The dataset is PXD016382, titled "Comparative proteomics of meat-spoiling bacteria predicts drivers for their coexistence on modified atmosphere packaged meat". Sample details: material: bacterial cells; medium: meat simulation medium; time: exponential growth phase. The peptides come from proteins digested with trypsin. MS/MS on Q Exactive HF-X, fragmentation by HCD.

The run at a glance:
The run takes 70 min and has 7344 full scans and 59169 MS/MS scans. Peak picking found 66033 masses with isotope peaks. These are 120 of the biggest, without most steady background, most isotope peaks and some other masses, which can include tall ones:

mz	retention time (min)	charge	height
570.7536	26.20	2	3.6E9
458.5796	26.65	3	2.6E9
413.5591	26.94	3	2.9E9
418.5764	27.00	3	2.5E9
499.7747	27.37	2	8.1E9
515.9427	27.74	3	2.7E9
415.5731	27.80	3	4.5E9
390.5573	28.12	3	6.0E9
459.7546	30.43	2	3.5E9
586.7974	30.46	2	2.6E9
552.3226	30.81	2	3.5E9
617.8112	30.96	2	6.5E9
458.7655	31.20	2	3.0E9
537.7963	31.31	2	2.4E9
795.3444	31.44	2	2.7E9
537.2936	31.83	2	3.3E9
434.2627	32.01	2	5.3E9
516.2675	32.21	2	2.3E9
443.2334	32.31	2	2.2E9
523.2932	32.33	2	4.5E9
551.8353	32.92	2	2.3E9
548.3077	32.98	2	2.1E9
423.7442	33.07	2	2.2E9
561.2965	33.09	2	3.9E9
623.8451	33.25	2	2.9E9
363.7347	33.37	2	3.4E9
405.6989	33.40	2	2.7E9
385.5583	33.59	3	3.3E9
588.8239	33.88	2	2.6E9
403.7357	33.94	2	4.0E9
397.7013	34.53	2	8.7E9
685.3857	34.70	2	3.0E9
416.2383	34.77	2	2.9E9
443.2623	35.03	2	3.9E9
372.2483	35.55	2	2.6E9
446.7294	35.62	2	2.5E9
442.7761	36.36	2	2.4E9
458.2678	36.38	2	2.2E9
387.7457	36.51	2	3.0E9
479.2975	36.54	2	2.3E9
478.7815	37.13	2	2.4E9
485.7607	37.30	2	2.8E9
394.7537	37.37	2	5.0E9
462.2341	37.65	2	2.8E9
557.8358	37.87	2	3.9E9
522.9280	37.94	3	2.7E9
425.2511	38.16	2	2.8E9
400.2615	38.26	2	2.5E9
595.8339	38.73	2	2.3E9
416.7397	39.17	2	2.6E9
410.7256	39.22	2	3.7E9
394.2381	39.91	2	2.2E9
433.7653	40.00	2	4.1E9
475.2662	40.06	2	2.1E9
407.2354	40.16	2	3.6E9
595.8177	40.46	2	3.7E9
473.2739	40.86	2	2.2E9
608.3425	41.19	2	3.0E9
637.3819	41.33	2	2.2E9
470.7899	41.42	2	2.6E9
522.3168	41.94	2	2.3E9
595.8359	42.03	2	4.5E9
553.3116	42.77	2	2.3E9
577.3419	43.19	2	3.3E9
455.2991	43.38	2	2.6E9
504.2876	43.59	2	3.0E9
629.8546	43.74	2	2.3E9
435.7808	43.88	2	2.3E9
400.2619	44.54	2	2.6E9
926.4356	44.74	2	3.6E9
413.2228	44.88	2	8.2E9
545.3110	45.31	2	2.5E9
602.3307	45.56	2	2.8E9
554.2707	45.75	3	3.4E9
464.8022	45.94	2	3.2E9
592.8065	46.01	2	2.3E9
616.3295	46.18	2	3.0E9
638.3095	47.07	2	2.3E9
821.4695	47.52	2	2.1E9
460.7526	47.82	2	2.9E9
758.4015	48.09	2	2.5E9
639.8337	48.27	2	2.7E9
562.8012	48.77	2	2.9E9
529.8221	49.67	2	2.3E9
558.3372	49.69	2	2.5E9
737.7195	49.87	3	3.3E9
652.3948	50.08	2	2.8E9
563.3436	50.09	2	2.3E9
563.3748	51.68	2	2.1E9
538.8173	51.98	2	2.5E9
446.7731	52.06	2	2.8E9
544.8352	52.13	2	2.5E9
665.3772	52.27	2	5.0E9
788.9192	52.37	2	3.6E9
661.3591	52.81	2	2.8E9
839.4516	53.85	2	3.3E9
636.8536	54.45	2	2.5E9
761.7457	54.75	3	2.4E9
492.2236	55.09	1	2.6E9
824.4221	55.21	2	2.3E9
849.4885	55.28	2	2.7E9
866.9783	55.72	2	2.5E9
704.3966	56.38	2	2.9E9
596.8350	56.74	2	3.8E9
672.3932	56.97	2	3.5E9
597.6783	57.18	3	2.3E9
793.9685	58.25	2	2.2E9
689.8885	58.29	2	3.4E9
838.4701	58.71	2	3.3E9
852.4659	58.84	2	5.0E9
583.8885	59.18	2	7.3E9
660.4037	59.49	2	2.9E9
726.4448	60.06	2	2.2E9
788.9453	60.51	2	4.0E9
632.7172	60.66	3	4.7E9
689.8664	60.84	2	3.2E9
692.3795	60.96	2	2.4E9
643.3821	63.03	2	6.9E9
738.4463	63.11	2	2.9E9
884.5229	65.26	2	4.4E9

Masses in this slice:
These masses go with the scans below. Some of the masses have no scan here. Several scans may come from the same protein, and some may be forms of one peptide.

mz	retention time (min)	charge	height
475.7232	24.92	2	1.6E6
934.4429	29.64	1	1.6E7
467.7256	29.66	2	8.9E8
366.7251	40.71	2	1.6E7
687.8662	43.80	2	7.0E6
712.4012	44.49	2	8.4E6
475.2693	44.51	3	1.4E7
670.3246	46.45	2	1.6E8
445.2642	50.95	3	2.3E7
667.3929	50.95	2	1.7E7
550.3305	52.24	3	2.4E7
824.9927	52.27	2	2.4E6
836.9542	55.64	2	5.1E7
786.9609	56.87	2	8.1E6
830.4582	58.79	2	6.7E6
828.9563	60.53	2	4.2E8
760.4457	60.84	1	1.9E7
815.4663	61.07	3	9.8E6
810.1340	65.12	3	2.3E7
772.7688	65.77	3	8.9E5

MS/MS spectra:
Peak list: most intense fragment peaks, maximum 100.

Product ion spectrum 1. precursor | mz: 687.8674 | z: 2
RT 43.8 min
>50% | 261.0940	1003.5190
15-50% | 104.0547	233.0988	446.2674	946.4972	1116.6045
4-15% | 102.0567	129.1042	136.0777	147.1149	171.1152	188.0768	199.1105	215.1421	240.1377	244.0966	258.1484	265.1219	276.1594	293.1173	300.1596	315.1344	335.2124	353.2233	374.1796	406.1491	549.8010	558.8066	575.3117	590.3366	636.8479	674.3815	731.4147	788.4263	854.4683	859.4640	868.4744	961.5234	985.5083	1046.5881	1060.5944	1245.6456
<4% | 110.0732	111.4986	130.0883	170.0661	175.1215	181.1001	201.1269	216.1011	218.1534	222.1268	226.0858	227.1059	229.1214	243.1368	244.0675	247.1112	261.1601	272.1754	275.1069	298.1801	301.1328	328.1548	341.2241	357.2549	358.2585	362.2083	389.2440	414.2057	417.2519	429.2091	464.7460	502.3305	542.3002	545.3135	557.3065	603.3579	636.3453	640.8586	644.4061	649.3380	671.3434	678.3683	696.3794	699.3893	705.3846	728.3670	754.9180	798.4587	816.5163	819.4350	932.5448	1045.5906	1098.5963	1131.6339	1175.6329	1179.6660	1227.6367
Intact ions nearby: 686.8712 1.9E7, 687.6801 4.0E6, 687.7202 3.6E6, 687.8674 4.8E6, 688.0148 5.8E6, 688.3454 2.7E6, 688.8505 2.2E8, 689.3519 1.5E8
Plausible peptides:
1) NEAVYVNELAPR [65%]
2) none of these [35%]
From: N5-carboxyaminoimidazole ribonucleotide synthase (purK, A0A1D2K8D7), if the peptide is right
Labelled peaks: 175.1215 y1, 272.1754 y2, 699.3893 y6, 798.4587 y7, 961.5234 y8, 1060.5944 y9, 1131.6339 y10, 244.0966 b2, 315.1344 b3, 414.2057 b4, 226.0858 b2-H2O, 216.1011 a2, 102.0567 immonium E, 136.0777 immonium Y

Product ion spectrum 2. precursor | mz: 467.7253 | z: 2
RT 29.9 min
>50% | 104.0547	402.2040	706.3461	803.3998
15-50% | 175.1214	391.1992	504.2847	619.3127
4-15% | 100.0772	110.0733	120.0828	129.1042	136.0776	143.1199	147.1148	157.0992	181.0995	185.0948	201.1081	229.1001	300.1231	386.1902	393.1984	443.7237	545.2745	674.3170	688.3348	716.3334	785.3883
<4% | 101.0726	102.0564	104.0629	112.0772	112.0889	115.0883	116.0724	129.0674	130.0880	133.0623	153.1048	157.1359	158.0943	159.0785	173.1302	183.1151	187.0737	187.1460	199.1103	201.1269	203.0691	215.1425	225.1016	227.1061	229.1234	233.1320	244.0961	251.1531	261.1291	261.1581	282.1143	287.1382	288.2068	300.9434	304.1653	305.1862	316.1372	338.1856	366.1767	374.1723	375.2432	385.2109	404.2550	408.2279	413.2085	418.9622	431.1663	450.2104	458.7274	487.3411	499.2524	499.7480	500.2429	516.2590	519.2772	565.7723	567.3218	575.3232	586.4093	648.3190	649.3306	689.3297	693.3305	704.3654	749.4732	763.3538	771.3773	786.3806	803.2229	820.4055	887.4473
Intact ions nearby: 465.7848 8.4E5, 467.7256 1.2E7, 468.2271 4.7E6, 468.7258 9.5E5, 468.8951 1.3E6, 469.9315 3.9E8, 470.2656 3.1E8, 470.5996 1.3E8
Plausible peptides:
1) MPSDISER [99%]
From: Uracil phosphoribosyltransferase (upp, A0A2X0SG18)
Labelled peaks: 175.1214 y1, 304.1653 y2, 391.1992 y3, 504.2847 y4, 619.3127 y5, 706.3461 y6, 803.3998 y7, 402.2040 y7++, 316.1372 b3, 431.1663 b4, 158.0943 y1-NH3, 287.1382 y2-NH3, 374.1723 y3-NH3, 688.3348 y6-H2O, 785.3883 y7-H2O, 786.3806 y7-NH3, 393.1984 y7-H2O++, 201.1081 a2, 157.0992 int(PS-CO), 173.1302 int(IS-CO), 183.1151 int(IS-H2O), 185.0948 int(PS), 201.1269 int(IS), 203.0691 int(SD), 229.1234 int(DI), 282.1143 int(PSD-H2O), 300.1231 int(PSD), 413.2085 int(PSDI), 500.2429 int(PSDIS), 102.0564 immonium E, 104.0547 immonium M, 112.0889 immonium R-NH3

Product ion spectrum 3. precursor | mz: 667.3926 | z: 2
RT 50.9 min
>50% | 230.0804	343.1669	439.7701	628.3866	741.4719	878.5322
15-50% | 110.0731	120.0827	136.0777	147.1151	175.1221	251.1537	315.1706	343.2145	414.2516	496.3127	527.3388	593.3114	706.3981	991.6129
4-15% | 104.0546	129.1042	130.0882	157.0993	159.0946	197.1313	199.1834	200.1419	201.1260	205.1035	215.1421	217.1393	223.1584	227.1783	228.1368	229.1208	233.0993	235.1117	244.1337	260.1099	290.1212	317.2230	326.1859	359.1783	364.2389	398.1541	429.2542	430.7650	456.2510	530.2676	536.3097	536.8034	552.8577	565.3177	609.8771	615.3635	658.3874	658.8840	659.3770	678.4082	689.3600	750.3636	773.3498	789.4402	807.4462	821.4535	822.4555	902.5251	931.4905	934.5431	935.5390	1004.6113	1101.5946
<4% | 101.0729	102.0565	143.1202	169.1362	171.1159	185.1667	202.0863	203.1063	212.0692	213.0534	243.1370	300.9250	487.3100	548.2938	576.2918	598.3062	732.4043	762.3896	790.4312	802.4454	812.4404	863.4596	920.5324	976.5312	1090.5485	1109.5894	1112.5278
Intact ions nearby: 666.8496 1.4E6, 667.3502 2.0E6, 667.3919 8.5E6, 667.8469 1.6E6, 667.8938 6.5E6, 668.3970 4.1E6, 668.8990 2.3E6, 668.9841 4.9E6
Plausible peptides:
1) DNILHLTIAPAR [99%]
From: N5-carboxyaminoimidazole ribonucleotide synthase (purK, A0A1D2K8D7)
Labelled peaks: 175.1221 y1, 343.2145 y3, 414.2516 y4, 527.3388 y5, 628.3866 y6, 741.4719 y7, 878.5322 y8, 439.7701 y8++, 991.6129 y9, 496.3127 y9++, 552.8577 y10++, 609.8771 y11++, 230.0804 b2, 343.1669 b3, 456.2510 b4, 593.3114 b5, 706.3981 b6, 807.4462 b7, 920.5324 b8, 326.1859 y3-NH3, 430.7650 y8-H2O++, 487.3100 y9-H2O++, 212.0692 b2-H2O, 213.0534 b2-NH3, 789.4402 b7-H2O, 902.5251 b8-H2O, 202.0863 a2, 315.1706 a3, 565.3177 a5, 658.3874 prec-H2O++, 658.8840 prec-NH3++, 197.1313 int(LT-H2O), 199.1834 int(IL-CO), 200.1419 int(NI-CO), 215.1421 int(LT), 223.1584 int(LH-CO), 227.1783 int(IL), 228.1368 int(NI), 251.1537 int(LH), 364.2389 int(ILH), 110.0731 immonium H

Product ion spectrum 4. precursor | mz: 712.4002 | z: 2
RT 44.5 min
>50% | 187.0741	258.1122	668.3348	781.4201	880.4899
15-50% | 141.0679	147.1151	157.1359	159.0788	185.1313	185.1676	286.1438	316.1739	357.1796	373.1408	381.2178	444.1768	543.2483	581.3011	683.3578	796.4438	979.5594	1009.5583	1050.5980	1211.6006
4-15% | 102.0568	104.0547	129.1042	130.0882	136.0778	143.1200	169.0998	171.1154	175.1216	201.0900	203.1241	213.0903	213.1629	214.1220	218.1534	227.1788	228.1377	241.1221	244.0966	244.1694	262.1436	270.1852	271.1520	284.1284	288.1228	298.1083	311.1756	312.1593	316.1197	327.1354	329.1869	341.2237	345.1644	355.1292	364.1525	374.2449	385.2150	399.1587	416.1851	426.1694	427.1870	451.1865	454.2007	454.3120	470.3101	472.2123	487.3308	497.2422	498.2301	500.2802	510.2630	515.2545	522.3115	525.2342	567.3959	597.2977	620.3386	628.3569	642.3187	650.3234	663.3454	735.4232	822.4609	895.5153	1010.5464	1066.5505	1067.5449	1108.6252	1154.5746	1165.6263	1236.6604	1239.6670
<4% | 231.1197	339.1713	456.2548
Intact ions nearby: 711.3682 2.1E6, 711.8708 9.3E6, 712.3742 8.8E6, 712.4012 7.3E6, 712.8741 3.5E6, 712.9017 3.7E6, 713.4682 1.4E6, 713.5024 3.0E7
Plausible peptides:
1) AIMVNVLGQHVDK [99%]
From: N5-carboxyaminoimidazole ribonucleotide synthase (purK, A0A1D2K8D7)
Labelled peaks: 147.1151 y1, 262.1436 y2, 683.3578 y6, 796.4438 y7, 895.5153 y8, 1009.5583 y9, 1108.6252 y10, 1239.6670 y11, 620.3386 y11++, 185.1313 b2, 316.1739 b3, 628.3569 b6, 129.1042 y1-H2O, 130.0882 y1-NH3, 157.1359 a2, 104.0547 immonium M
Probably co-isolated: GEADAVVLSAEYAK/2 at m/z 711.87, with 187.0741 b2, 218.1534 y2, 258.1122 b3, 373.1408 b4, 381.2178 y3, 444.1768 b5, 510.2630 y4, 543.2483 b6, 581.3011 y5, 642.3187 b7, 668.3348 y6, 781.4201 y7, 880.4899 y8, 979.5594 y9, 1050.5980 y10, 1165.6263 y11, 1236.6604 y12

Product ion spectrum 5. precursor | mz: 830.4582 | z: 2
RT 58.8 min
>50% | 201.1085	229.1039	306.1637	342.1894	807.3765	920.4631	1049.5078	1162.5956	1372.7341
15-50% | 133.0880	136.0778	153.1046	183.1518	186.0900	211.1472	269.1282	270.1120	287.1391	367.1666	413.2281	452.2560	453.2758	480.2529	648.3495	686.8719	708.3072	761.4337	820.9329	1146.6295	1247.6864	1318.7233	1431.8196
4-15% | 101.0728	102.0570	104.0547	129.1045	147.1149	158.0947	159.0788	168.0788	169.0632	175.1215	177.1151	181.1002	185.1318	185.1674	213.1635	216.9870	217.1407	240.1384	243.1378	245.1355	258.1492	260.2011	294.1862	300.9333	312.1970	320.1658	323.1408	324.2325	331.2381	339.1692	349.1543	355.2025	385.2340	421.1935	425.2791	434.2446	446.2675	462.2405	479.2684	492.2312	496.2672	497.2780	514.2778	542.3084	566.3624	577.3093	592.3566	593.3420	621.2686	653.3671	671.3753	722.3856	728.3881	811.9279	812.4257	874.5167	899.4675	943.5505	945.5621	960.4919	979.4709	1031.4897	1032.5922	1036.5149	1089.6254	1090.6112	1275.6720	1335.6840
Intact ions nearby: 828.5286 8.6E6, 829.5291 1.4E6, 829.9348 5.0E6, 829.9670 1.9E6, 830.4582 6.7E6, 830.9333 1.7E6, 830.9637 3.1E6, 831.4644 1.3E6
Plausible peptides:
1) PMLATGGSAILAMDALK [99%]
From: Uracil phosphoribosyltransferase (upp, A0A2X0SG18)
Labelled peaks: 147.1149 y1, 260.2011 y2, 331.2381 y3, 446.2675 y4, 577.3093 y5, 648.3495 y6, 761.4337 y7, 874.5167 y8, 945.5621 y9, 1032.5922 y10, 1146.6295 y12, 1247.6864 y13, 1318.7233 y14, 1431.8196 y15, 229.1039 b2, 342.1894 b3, 413.2281 b4, 514.2778 b5, 129.1045 y1-H2O, 496.2672 b5-H2O, 201.1085 a2, 385.2340 a4, 287.1391 int(ATGG), 104.0547 immonium M

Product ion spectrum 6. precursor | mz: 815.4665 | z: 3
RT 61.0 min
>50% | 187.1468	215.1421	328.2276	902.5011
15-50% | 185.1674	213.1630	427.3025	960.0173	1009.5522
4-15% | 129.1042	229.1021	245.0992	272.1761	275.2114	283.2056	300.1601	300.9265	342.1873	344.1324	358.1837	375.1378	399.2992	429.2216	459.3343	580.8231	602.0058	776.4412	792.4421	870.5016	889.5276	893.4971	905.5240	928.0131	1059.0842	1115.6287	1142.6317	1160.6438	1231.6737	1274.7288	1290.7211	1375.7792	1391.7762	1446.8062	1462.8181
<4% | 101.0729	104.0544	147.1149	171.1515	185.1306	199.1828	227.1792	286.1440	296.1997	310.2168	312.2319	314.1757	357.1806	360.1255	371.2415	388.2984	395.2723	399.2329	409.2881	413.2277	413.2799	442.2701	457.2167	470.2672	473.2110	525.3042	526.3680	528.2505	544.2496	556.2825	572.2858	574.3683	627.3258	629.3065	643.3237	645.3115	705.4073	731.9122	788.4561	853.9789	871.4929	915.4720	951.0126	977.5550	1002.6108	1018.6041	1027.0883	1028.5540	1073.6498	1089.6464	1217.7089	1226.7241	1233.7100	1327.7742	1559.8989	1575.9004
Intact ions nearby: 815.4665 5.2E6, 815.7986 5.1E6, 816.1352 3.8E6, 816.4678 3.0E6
Plausible peptides:
1) TLIVVDPMLATGGSAILAM[+15.9949]DALKK [90%]
2) TLIVVDPM[+15.9949]LATGGSAILAMDALKK [5%]
The site of the modification is ambiguous.
From: Uracil phosphoribosyltransferase (upp, A0A2X0SG18)
Labelled peaks (first sequence): 147.1149 y1, 275.2114 y2, 388.2984 y3, 459.3343 y4, 574.3683 y5, 792.4421 y7, 905.5240 y8, 1018.6041 y9, 1089.6464 y10, 1233.7100 y12, 1290.7211 y13, 1391.7762 y14, 1462.8181 y15, 731.9122 y15++, 1575.9004 y16, 788.4561 y16++, 853.9789 y17++, 902.5011 y18++, 960.0173 y19++, 1009.5522 y20++, 1059.0842 y21++, 1115.6287 y22++, 215.1421 b2, 328.2276 b3, 427.3025 b4, 526.3680 b5, 129.1042 y1-H2O, 1226.7241 y13-CH4SO, 1327.7742 y14-CH4SO, 870.5016 y18-CH4SO++, 893.4971 y18-H2O++, 928.0131 y19-CH4SO++, 951.0126 y19-H2O++, 977.5550 y20-CH4SO++, 1027.0883 y21-CH4SO++, 310.2168 b3-H2O, 409.2881 b4-H2O, 187.1468 a2, 399.2992 a4, 185.1306 int(LA), 185.1674 int(IV-CO), 199.1828 int(LI-CO), 213.1630 int(IV), 227.1792 int(LI), 229.1021 int(PM), 300.1601 int(DAL), 312.2319 int(IVV), 314.1757 int(VVD), 342.1873 int(PML), 344.1324 int(DPM), 413.2277 int(PMLA), 457.2167 int(DPML), 104.0544 immonium M

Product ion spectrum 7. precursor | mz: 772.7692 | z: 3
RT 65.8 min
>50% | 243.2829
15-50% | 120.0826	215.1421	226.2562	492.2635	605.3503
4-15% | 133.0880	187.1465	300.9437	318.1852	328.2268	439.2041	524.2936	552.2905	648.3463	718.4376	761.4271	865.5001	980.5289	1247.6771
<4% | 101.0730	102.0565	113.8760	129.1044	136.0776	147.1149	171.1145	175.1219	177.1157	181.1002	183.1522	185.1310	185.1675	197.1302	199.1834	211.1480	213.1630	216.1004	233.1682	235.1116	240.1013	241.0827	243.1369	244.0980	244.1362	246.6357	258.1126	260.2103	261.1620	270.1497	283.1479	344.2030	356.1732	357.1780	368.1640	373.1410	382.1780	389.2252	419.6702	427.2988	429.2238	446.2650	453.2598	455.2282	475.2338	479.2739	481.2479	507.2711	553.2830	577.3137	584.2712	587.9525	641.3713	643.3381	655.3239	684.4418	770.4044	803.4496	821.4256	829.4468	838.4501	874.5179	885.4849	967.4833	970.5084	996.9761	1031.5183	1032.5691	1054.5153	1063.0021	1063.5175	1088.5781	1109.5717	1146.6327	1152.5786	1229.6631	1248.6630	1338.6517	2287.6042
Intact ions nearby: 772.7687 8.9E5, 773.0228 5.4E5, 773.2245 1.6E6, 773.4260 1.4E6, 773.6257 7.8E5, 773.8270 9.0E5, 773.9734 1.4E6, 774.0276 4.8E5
Compared with scan 6, this peptide measures about 128.09 Da lighter. Recurring here: scan 6's b2, b3, b4 and y1. Shifted by that mass, divided by the ion's charge: that scan's y5 to 446.2650 (y4 here), y18++ to 838.4501 (y17++ here).
Plausible peptides:
1) TLIVVDPM[+15.9949]LATGGSAILAMDALK [99%]
From: Uracil phosphoribosyltransferase (upp, A0A2X0SG18)
Labelled peaks: 147.1149 y1, 446.2650 y4, 577.3137 y5, 648.3463 y6, 761.4271 y7, 874.5179 y8, 1146.6327 y12, 1247.6771 y13, 838.4501 y17++, 215.1421 b2, 328.2268 b3, 427.2988 b4, 885.4849 b8, 129.1044 y1-H2O, 1229.6631 y13-H2O, 829.4468 y17-H2O++, 197.1302 b2-H2O, 187.1465 a2

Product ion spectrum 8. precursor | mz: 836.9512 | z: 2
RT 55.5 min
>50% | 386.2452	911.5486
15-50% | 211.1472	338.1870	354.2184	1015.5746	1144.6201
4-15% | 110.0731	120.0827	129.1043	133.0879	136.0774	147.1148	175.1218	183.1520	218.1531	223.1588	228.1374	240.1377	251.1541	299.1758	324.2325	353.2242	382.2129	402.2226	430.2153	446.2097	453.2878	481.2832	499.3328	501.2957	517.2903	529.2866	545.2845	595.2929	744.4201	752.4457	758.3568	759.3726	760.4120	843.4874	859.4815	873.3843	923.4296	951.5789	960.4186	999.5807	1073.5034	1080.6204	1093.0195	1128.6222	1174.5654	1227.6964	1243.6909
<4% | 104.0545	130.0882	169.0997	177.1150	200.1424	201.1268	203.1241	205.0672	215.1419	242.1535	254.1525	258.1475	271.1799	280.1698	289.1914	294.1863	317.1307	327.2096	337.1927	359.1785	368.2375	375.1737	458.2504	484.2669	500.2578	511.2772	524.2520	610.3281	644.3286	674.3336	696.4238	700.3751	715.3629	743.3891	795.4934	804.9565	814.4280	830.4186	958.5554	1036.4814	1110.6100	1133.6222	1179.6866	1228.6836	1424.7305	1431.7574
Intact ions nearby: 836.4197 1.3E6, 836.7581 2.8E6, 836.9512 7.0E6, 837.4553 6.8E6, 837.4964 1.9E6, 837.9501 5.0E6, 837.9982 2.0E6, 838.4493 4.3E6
Plausible peptides:
1) AGLGMVEGVVNM[+15.9949]IPAAK [99%]
From: Uracil phosphoribosyltransferase (upp, A0A2X0SG18)
Labelled peaks: 147.1148 y1, 218.1531 y2, 289.1914 y3, 386.2452 y4, 499.3328 y5, 760.4120 y7, 859.4815 y8, 958.5554 y9, 1015.5746 y10, 1144.6201 y11, 1243.6909 y12, 1431.7574 y14, 242.1535 b3, 299.1758 b4, 430.2153 b5, 529.2866 b6, 814.4280 b9, 129.1043 y1-H2O, 130.0882 y1-NH3, 200.1424 y2-H2O, 201.1268 y2-NH3, 271.1799 y3-H2O, 368.2375 y4-H2O, 743.3891 y7-NH3, 951.5789 y10-CH4SO, 1080.6204 y11-CH4SO, 1179.6866 y12-CH4SO, 511.2772 b6-H2O, 402.2226 a5, 501.2957 a6, 804.9565 prec-CH4SO++, 228.1374 int(GLG), 240.1377 int(PAA), 353.2242 int(IPAA), 359.1785 int(GLGM), 375.1737 int(NM[+15.9949]I), 104.0545 immonium M
Probably co-isolated: IPIISAVGHETDTTLSDYAADYR/3 at m/z 836.76, with 175.1218 y1, 211.1472 b2, 324.2325 b3, 338.1870 y2, 524.2520 y4, 595.2929 y5, 758.3568 y6, 873.3843 y7, 960.4186 y8, 1073.5034 y9

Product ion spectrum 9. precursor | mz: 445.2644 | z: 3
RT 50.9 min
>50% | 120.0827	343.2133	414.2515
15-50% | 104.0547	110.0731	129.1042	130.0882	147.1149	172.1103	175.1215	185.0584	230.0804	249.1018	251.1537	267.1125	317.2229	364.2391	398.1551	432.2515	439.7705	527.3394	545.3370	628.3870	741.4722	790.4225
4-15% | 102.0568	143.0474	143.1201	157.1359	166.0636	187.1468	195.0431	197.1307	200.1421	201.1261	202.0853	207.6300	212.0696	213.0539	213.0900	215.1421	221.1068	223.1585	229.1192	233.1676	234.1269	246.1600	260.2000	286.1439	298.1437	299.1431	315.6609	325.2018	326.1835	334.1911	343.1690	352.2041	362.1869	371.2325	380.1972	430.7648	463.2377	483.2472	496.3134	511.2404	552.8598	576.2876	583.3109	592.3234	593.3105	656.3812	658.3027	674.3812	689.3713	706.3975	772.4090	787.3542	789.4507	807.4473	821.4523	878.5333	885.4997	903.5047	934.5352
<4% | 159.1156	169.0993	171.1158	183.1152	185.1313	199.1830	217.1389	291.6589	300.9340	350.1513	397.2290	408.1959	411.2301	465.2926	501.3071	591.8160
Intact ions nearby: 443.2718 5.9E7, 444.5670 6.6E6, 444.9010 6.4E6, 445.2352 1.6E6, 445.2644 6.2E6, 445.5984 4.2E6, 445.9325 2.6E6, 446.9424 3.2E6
Same neutral mass as scan 3, in a different charge state and at about the same time. Recurring here: that scan's y4, y5, y6, y7, y8, y8++, y9++ and y10++.
Plausible peptides:
1) DNILHLTIAPAR [99%]
From: N5-carboxyaminoimidazole ribonucleotide synthase (purK, A0A1D2K8D7)
Labelled peaks: 175.1215 y1, 246.1600 y2, 343.2133 y3, 172.1103 y3++, 414.2515 y4, 207.6300 y4++, 527.3394 y5, 628.3870 y6, 741.4722 y7, 878.5333 y8, 439.7705 y8++, 496.3134 y9++, 552.8598 y10++, 230.0804 b2, 343.1690 b3, 593.3105 b5, 706.3975 b6, 807.4473 b7, 325.2018 y3-H2O, 326.1835 y3-NH3, 397.2290 y4-NH3, 430.7648 y8-H2O++, 212.0696 b2-H2O, 213.0539 b2-NH3, 576.2876 b5-NH3, 689.3713 b6-NH3, 790.4225 b7-NH3, 903.5047 b8-NH3, 202.0853 a2, 157.1359 int(IA-CO), 169.0993 int(AP), 185.1313 int(IA), 187.1468 int(LT-CO), 197.1307 int(LT-H2O), 215.1421 int(LT), 223.1585 int(LH-CO), 251.1537 int(LH), 334.1911 int(HLT-H2O), 352.2041 int(HLT), 364.2391 int(ILH), 110.0731 immonium H

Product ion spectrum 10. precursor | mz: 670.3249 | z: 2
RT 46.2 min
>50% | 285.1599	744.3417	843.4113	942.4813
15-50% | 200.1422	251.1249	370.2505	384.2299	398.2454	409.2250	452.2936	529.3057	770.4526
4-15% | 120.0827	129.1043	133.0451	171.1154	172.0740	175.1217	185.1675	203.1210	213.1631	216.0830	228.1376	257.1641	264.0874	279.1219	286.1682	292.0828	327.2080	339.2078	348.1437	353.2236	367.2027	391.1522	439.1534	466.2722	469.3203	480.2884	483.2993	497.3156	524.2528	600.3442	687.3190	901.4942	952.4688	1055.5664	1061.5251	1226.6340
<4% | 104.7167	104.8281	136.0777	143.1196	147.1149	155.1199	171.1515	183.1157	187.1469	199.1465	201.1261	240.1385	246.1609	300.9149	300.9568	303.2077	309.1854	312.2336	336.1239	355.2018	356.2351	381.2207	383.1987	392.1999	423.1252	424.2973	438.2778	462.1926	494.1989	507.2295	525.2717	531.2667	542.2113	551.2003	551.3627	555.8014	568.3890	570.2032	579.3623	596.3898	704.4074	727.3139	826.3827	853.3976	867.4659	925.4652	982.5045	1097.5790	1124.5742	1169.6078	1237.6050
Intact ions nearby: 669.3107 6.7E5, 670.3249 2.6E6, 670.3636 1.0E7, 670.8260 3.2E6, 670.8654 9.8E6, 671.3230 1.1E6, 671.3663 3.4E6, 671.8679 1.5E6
Plausible peptides:
1) FMC[+57.0215]MVAAPEGVK [90%]
From: Uracil phosphoribosyltransferase (upp, A0A2X0SG18)
Labelled peaks: 147.1149 y1, 303.2077 y3, 529.3057 y5, 600.3442 y6, 770.4526 y8, 901.4942 y9, 1061.5251 y10, 531.2667 y10++, 279.1219 b2, 439.1534 b3, 129.1043 y1-H2O, 251.1249 a2, 120.0827 immonium F, 133.0451 immonium C(cam)
Probably co-isolated: IGNIVVGYDYAR/2 at m/z 670.36, with 171.1154 b2, 175.1217 y1, 246.1609 y2, 285.1599 b3, 398.2454 b4, 409.2250 y3, 497.3156 b5, 524.2528 y4, 687.3190 y5, 744.3417 y6, 843.4113 y7, 942.4813 y8, 1055.5664 y9, 1169.6078 y10, 1226.6340 y11

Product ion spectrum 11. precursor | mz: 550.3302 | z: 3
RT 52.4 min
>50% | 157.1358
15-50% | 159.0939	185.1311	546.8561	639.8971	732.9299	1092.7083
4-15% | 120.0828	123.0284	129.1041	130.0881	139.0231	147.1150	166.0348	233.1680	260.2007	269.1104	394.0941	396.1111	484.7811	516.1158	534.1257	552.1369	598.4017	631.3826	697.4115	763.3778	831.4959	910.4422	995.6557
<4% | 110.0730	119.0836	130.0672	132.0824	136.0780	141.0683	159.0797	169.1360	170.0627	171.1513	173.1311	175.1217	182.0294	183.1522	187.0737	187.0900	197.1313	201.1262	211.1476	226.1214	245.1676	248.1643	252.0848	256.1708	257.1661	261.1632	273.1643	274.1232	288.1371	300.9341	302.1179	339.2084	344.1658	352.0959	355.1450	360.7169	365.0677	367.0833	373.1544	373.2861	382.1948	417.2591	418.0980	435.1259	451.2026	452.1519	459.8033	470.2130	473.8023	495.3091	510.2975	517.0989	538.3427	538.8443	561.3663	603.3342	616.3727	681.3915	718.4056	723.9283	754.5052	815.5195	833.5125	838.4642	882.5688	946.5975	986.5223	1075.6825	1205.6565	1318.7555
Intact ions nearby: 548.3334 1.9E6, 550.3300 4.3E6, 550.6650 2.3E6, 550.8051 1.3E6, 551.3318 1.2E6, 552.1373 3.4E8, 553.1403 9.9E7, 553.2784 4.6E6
Plausible peptides:
1) AIADWPLQRPQLLK [99%]
From: N5-carboxyaminoimidazole ribonucleotide synthase (purK, A0A1D2K8D7)
Labelled peaks: 147.1150 y1, 260.2007 y2, 373.2861 y3, 598.4017 y5, 754.5052 y6, 882.5688 y7, 995.6557 y8, 1092.7083 y9, 546.8561 y9++, 639.8971 y10++, 697.4115 y11++, 732.9299 y12++, 185.1311 b2, 256.1708 b3, 129.1041 y1-H2O, 130.0881 y1-NH3, 1075.6825 y9-NH3, 538.3427 y9-NH3++, 631.3826 y10-NH3++, 723.9283 y12-H2O++, 157.1358 a2, 159.0797 int(AD-CO), 183.1522 int(PL-CO), 187.0737 int(AD), 211.1476 int(PL), 226.1214 int(PQ), 274.1232 int(DW-CO), 302.1179 int(DW), 339.2084 int(PLQ), 373.1544 int(ADW), 470.2130 int(ADWP), 495.3091 int(PLQR), 159.0939 immonium W, 538.8443 y9-NH3++ M+1

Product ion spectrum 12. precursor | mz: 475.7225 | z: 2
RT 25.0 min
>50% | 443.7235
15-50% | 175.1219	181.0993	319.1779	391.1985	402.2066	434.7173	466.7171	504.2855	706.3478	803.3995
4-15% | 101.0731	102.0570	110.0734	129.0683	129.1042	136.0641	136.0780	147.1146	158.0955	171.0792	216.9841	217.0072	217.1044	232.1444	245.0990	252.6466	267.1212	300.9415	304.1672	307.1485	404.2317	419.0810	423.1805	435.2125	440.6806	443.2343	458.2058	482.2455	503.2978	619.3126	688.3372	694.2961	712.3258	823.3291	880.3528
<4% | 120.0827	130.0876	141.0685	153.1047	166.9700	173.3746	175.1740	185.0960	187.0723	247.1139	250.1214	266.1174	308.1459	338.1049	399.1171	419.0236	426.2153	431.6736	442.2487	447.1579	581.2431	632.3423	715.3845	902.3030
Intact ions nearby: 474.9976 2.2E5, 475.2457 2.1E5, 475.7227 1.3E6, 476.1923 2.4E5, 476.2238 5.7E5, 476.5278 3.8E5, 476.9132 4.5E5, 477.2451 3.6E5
Relative to scan 2, this peptide measures about 15.99 Da heavier. The peaks in common include that scan's y1, y2, y3, y4, y5, y6, y7 and y7++. Shifted by that mass: that scan's b4 to 447.1579.
Plausible peptides:
1) M[+15.9949]PSDISER [99%]
From: Uracil phosphoribosyltransferase (upp, A0A2X0SG18)
Labelled peaks: 175.1219 y1, 304.1672 y2, 391.1985 y3, 504.2855 y4, 252.6466 y4++, 619.3126 y5, 706.3478 y6, 803.3995 y7, 402.2066 y7++, 245.0990 b2, 447.1579 b4, 158.0955 y1-NH3, 688.3372 y6-H2O, 181.0993 b2-CH4SO, 712.3258 b7-CH4SO, 217.1044 a2, 443.7235 prec-CH4SO++, 466.7171 prec-H2O++, 102.0570 immonium E

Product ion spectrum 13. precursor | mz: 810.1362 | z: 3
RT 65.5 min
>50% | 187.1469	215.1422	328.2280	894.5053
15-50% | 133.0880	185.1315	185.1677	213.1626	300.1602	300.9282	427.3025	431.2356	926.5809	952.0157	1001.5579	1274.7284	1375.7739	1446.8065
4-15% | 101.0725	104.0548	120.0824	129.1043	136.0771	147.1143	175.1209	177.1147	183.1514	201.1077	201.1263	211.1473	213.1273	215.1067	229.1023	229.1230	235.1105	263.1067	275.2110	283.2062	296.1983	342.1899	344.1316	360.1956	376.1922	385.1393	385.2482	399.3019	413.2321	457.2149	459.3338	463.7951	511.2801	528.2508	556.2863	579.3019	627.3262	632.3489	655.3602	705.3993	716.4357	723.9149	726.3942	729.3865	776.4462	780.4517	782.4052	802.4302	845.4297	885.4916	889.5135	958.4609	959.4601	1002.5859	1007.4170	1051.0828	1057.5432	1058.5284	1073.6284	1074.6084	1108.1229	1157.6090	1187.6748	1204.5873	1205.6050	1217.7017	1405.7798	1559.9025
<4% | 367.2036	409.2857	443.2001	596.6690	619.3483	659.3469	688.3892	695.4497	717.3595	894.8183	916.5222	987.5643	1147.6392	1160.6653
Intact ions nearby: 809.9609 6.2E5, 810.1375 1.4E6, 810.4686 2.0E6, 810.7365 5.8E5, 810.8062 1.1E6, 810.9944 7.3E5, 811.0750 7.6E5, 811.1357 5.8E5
Relative to scan 6, this peptide measures about 15.99 Da lighter. Shared peaks include scan 6's b2, b3, b4, y1, y2 and y4. Moved by the same mass: that scan's y7 to 776.4462, y8 to 889.5135, y12 to 1217.7017, y13 to 1274.7284, y14 to 1375.7739.
Plausible peptides:
1) TLIVVDPMLATGGSAILAMDALKK [99%]
From: Uracil phosphoribosyltransferase (upp, A0A2X0SG18)
Labelled peaks: 147.1143 y1, 275.2110 y2, 459.3338 y4, 705.3993 y6, 776.4462 y7, 889.5135 y8, 1002.5859 y9, 1073.6284 y10, 1160.6653 y11, 1217.7017 y12, 1274.7284 y13, 1375.7739 y14, 688.3892 y14++, 1446.8065 y15, 723.9149 y15++, 1559.9025 y16, 780.4517 y16++, 894.5053 y18++, 952.0157 y19++, 1001.5579 y20++, 1051.0828 y21++, 215.1422 b2, 328.2280 b3, 427.3025 b4, 129.1043 y1-H2O, 885.4916 y18-H2O++, 409.2857 b4-H2O, 187.1469 a2, 399.3019 a4, 185.1315 int(LA), 185.1677 int(IV-CO), 201.1077 int(PM-CO), 213.1626 int(IV), 215.1067 int(VD), 229.1023 int(PM), 300.1602 int(DAL), 342.1899 int(PML), 344.1316 int(DPM), 385.2482 int(SAIL), 443.2001 int(VDPM), 457.2149 int(DPML), 104.0548 immonium M

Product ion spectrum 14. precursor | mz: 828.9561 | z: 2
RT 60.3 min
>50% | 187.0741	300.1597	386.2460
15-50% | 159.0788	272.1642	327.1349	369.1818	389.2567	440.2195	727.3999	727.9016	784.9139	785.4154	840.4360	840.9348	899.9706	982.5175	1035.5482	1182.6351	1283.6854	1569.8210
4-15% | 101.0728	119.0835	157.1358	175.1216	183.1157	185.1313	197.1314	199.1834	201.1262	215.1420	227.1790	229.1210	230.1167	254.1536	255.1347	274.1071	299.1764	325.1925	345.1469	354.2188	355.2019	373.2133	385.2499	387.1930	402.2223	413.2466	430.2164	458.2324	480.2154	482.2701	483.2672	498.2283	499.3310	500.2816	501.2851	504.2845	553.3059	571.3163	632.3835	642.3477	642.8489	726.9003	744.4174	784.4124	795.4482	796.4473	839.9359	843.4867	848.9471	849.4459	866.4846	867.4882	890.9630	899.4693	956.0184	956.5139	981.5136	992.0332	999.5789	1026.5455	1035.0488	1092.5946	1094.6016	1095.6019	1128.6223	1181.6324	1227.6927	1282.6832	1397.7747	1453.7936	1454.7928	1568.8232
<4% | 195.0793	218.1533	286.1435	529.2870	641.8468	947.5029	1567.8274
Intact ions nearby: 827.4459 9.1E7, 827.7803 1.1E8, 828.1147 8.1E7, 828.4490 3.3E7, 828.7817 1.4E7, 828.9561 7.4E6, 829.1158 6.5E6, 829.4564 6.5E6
Compared with scan 8, the neutral mass is about 15.99 Da lighter. The peaks in common include that scan's b4, b5, b6, y2, y4 and y5. Shifted by that mass: that scan's y7 to 744.4174, y8 to 843.4867, y10 to 999.5789, y11 to 1128.6223, y12 to 1227.6927.
Plausible peptides:
1) AGLGMVEGVVNMIPAAK [99%]
From: Uracil phosphoribosyltransferase (upp, A0A2X0SG18)
Labelled peaks: 218.1533 y2, 386.2460 y4, 499.3310 y5, 744.4174 y7, 843.4867 y8, 999.5789 y10, 1128.6223 y11, 1227.6927 y12, 299.1764 b4, 430.2164 b5, 529.2870 b6, 201.1262 y2-NH3, 272.1642 y3-NH3, 101.0728 a2, 402.2223 a5

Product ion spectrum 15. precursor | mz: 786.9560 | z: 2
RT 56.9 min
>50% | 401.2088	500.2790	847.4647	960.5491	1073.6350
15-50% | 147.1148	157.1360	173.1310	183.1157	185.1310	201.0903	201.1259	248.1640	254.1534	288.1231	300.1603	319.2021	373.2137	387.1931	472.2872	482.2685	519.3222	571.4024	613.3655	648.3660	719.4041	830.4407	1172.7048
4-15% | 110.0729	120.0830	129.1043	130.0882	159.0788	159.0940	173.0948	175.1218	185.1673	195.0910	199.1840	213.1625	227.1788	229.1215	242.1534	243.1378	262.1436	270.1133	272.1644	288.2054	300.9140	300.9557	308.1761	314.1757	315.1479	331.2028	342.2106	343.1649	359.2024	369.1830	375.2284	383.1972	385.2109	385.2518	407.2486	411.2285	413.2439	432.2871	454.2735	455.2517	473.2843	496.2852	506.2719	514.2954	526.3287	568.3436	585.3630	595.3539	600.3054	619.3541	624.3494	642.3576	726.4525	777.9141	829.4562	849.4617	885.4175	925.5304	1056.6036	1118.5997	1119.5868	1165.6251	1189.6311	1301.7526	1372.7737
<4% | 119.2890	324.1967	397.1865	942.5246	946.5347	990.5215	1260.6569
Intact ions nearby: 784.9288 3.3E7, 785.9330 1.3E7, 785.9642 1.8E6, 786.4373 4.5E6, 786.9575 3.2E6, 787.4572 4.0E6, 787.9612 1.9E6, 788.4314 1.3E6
Plausible peptides:
1) LSAEVILQAESIATK [99%]
From: N5-carboxyaminoimidazole ribonucleotide synthase (purK, A0A1D2K8D7)
Labelled peaks: 147.1148 y1, 248.1640 y2, 319.2021 y3, 432.2871 y4, 519.3222 y5, 648.3660 y6, 719.4041 y7, 847.4647 y8, 960.5491 y9, 1073.6350 y10, 1172.7048 y11, 1301.7526 y12, 201.1259 b2, 272.1644 b3, 401.2088 b4, 500.2790 b5, 613.3655 b6, 726.4525 b7, 129.1043 y1-H2O, 130.0882 y1-NH3, 829.4562 y8-H2O, 830.4407 y8-NH3, 1056.6036 y10-NH3, 183.1157 b2-H2O, 254.1534 b3-H2O, 383.1972 b4-H2O, 482.2685 b5-H2O, 595.3539 b6-H2O, 173.1310 a2, 373.2137 a4, 157.1360 int(IA-CO), 159.0788 int(SA), 173.0948 int(AT), 185.1310 int(IA), 185.1673 int(VI-CO), 199.1840 int(IL-CO), 201.0903 int(AE), 213.1625 int(VI), 227.1788 int(IL), 229.1215 int(EV), 242.1534 int(LQ), 270.1133 int(SAE-H2O), 288.1231 int(SAE), 300.1603 int(AEV), 387.1931 int(SAEV), 413.2439 int(AEVI)

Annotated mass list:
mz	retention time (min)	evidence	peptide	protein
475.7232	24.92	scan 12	M[+15.9949]PSDISER	upp
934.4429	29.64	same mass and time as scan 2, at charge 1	MPSDISER	upp
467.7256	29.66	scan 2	MPSDISER	upp
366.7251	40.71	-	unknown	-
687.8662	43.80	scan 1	NEAVYVNELAPR (uncertain)	purK, if the peptide is right
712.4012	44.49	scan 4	AIMVNVLGQHVDK	purK
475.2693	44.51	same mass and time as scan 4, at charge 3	AIMVNVLGQHVDK	purK
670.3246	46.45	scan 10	FMC[+57.0215]MVAAPEGVK	upp
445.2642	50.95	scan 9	DNILHLTIAPAR	purK
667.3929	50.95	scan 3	DNILHLTIAPAR	purK
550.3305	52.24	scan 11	AIADWPLQRPQLLK	purK
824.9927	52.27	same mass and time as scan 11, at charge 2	AIADWPLQRPQLLK	purK
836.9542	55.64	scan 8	AGLGMVEGVVNM[+15.9949]IPAAK	upp
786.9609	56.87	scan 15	LSAEVILQAESIATK	purK
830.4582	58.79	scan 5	PMLATGGSAILAMDALK	upp
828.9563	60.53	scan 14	AGLGMVEGVVNMIPAAK	upp
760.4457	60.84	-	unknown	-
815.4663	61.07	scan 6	TLIVVDPMLATGGSAILAM[+15.9949]DALKK (site uncertain)	upp
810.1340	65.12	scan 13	TLIVVDPMLATGGSAILAMDALKK	upp
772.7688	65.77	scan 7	TLIVVDPM[+15.9949]LATGGSAILAMDALK	upp

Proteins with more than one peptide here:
- Scans 2, 5, 6, 7, 8, 10, 12, 13 and 14: 6 peptides of Uracil phosphoribosyltransferase (upp, A0A2X0SG18). These scans cover residues 82-98, 120-151 and 159-170 of its 211 residues.
- Scans 3, 4, 9, 11 and 15: 4 peptides of N5-carboxyaminoimidazole ribonucleotide synthase (purK, A0A1D2K8D7). These scans cover residues 215-241, 295-308 and 310-322 of its 373 residues. Scan 1 may belong here too.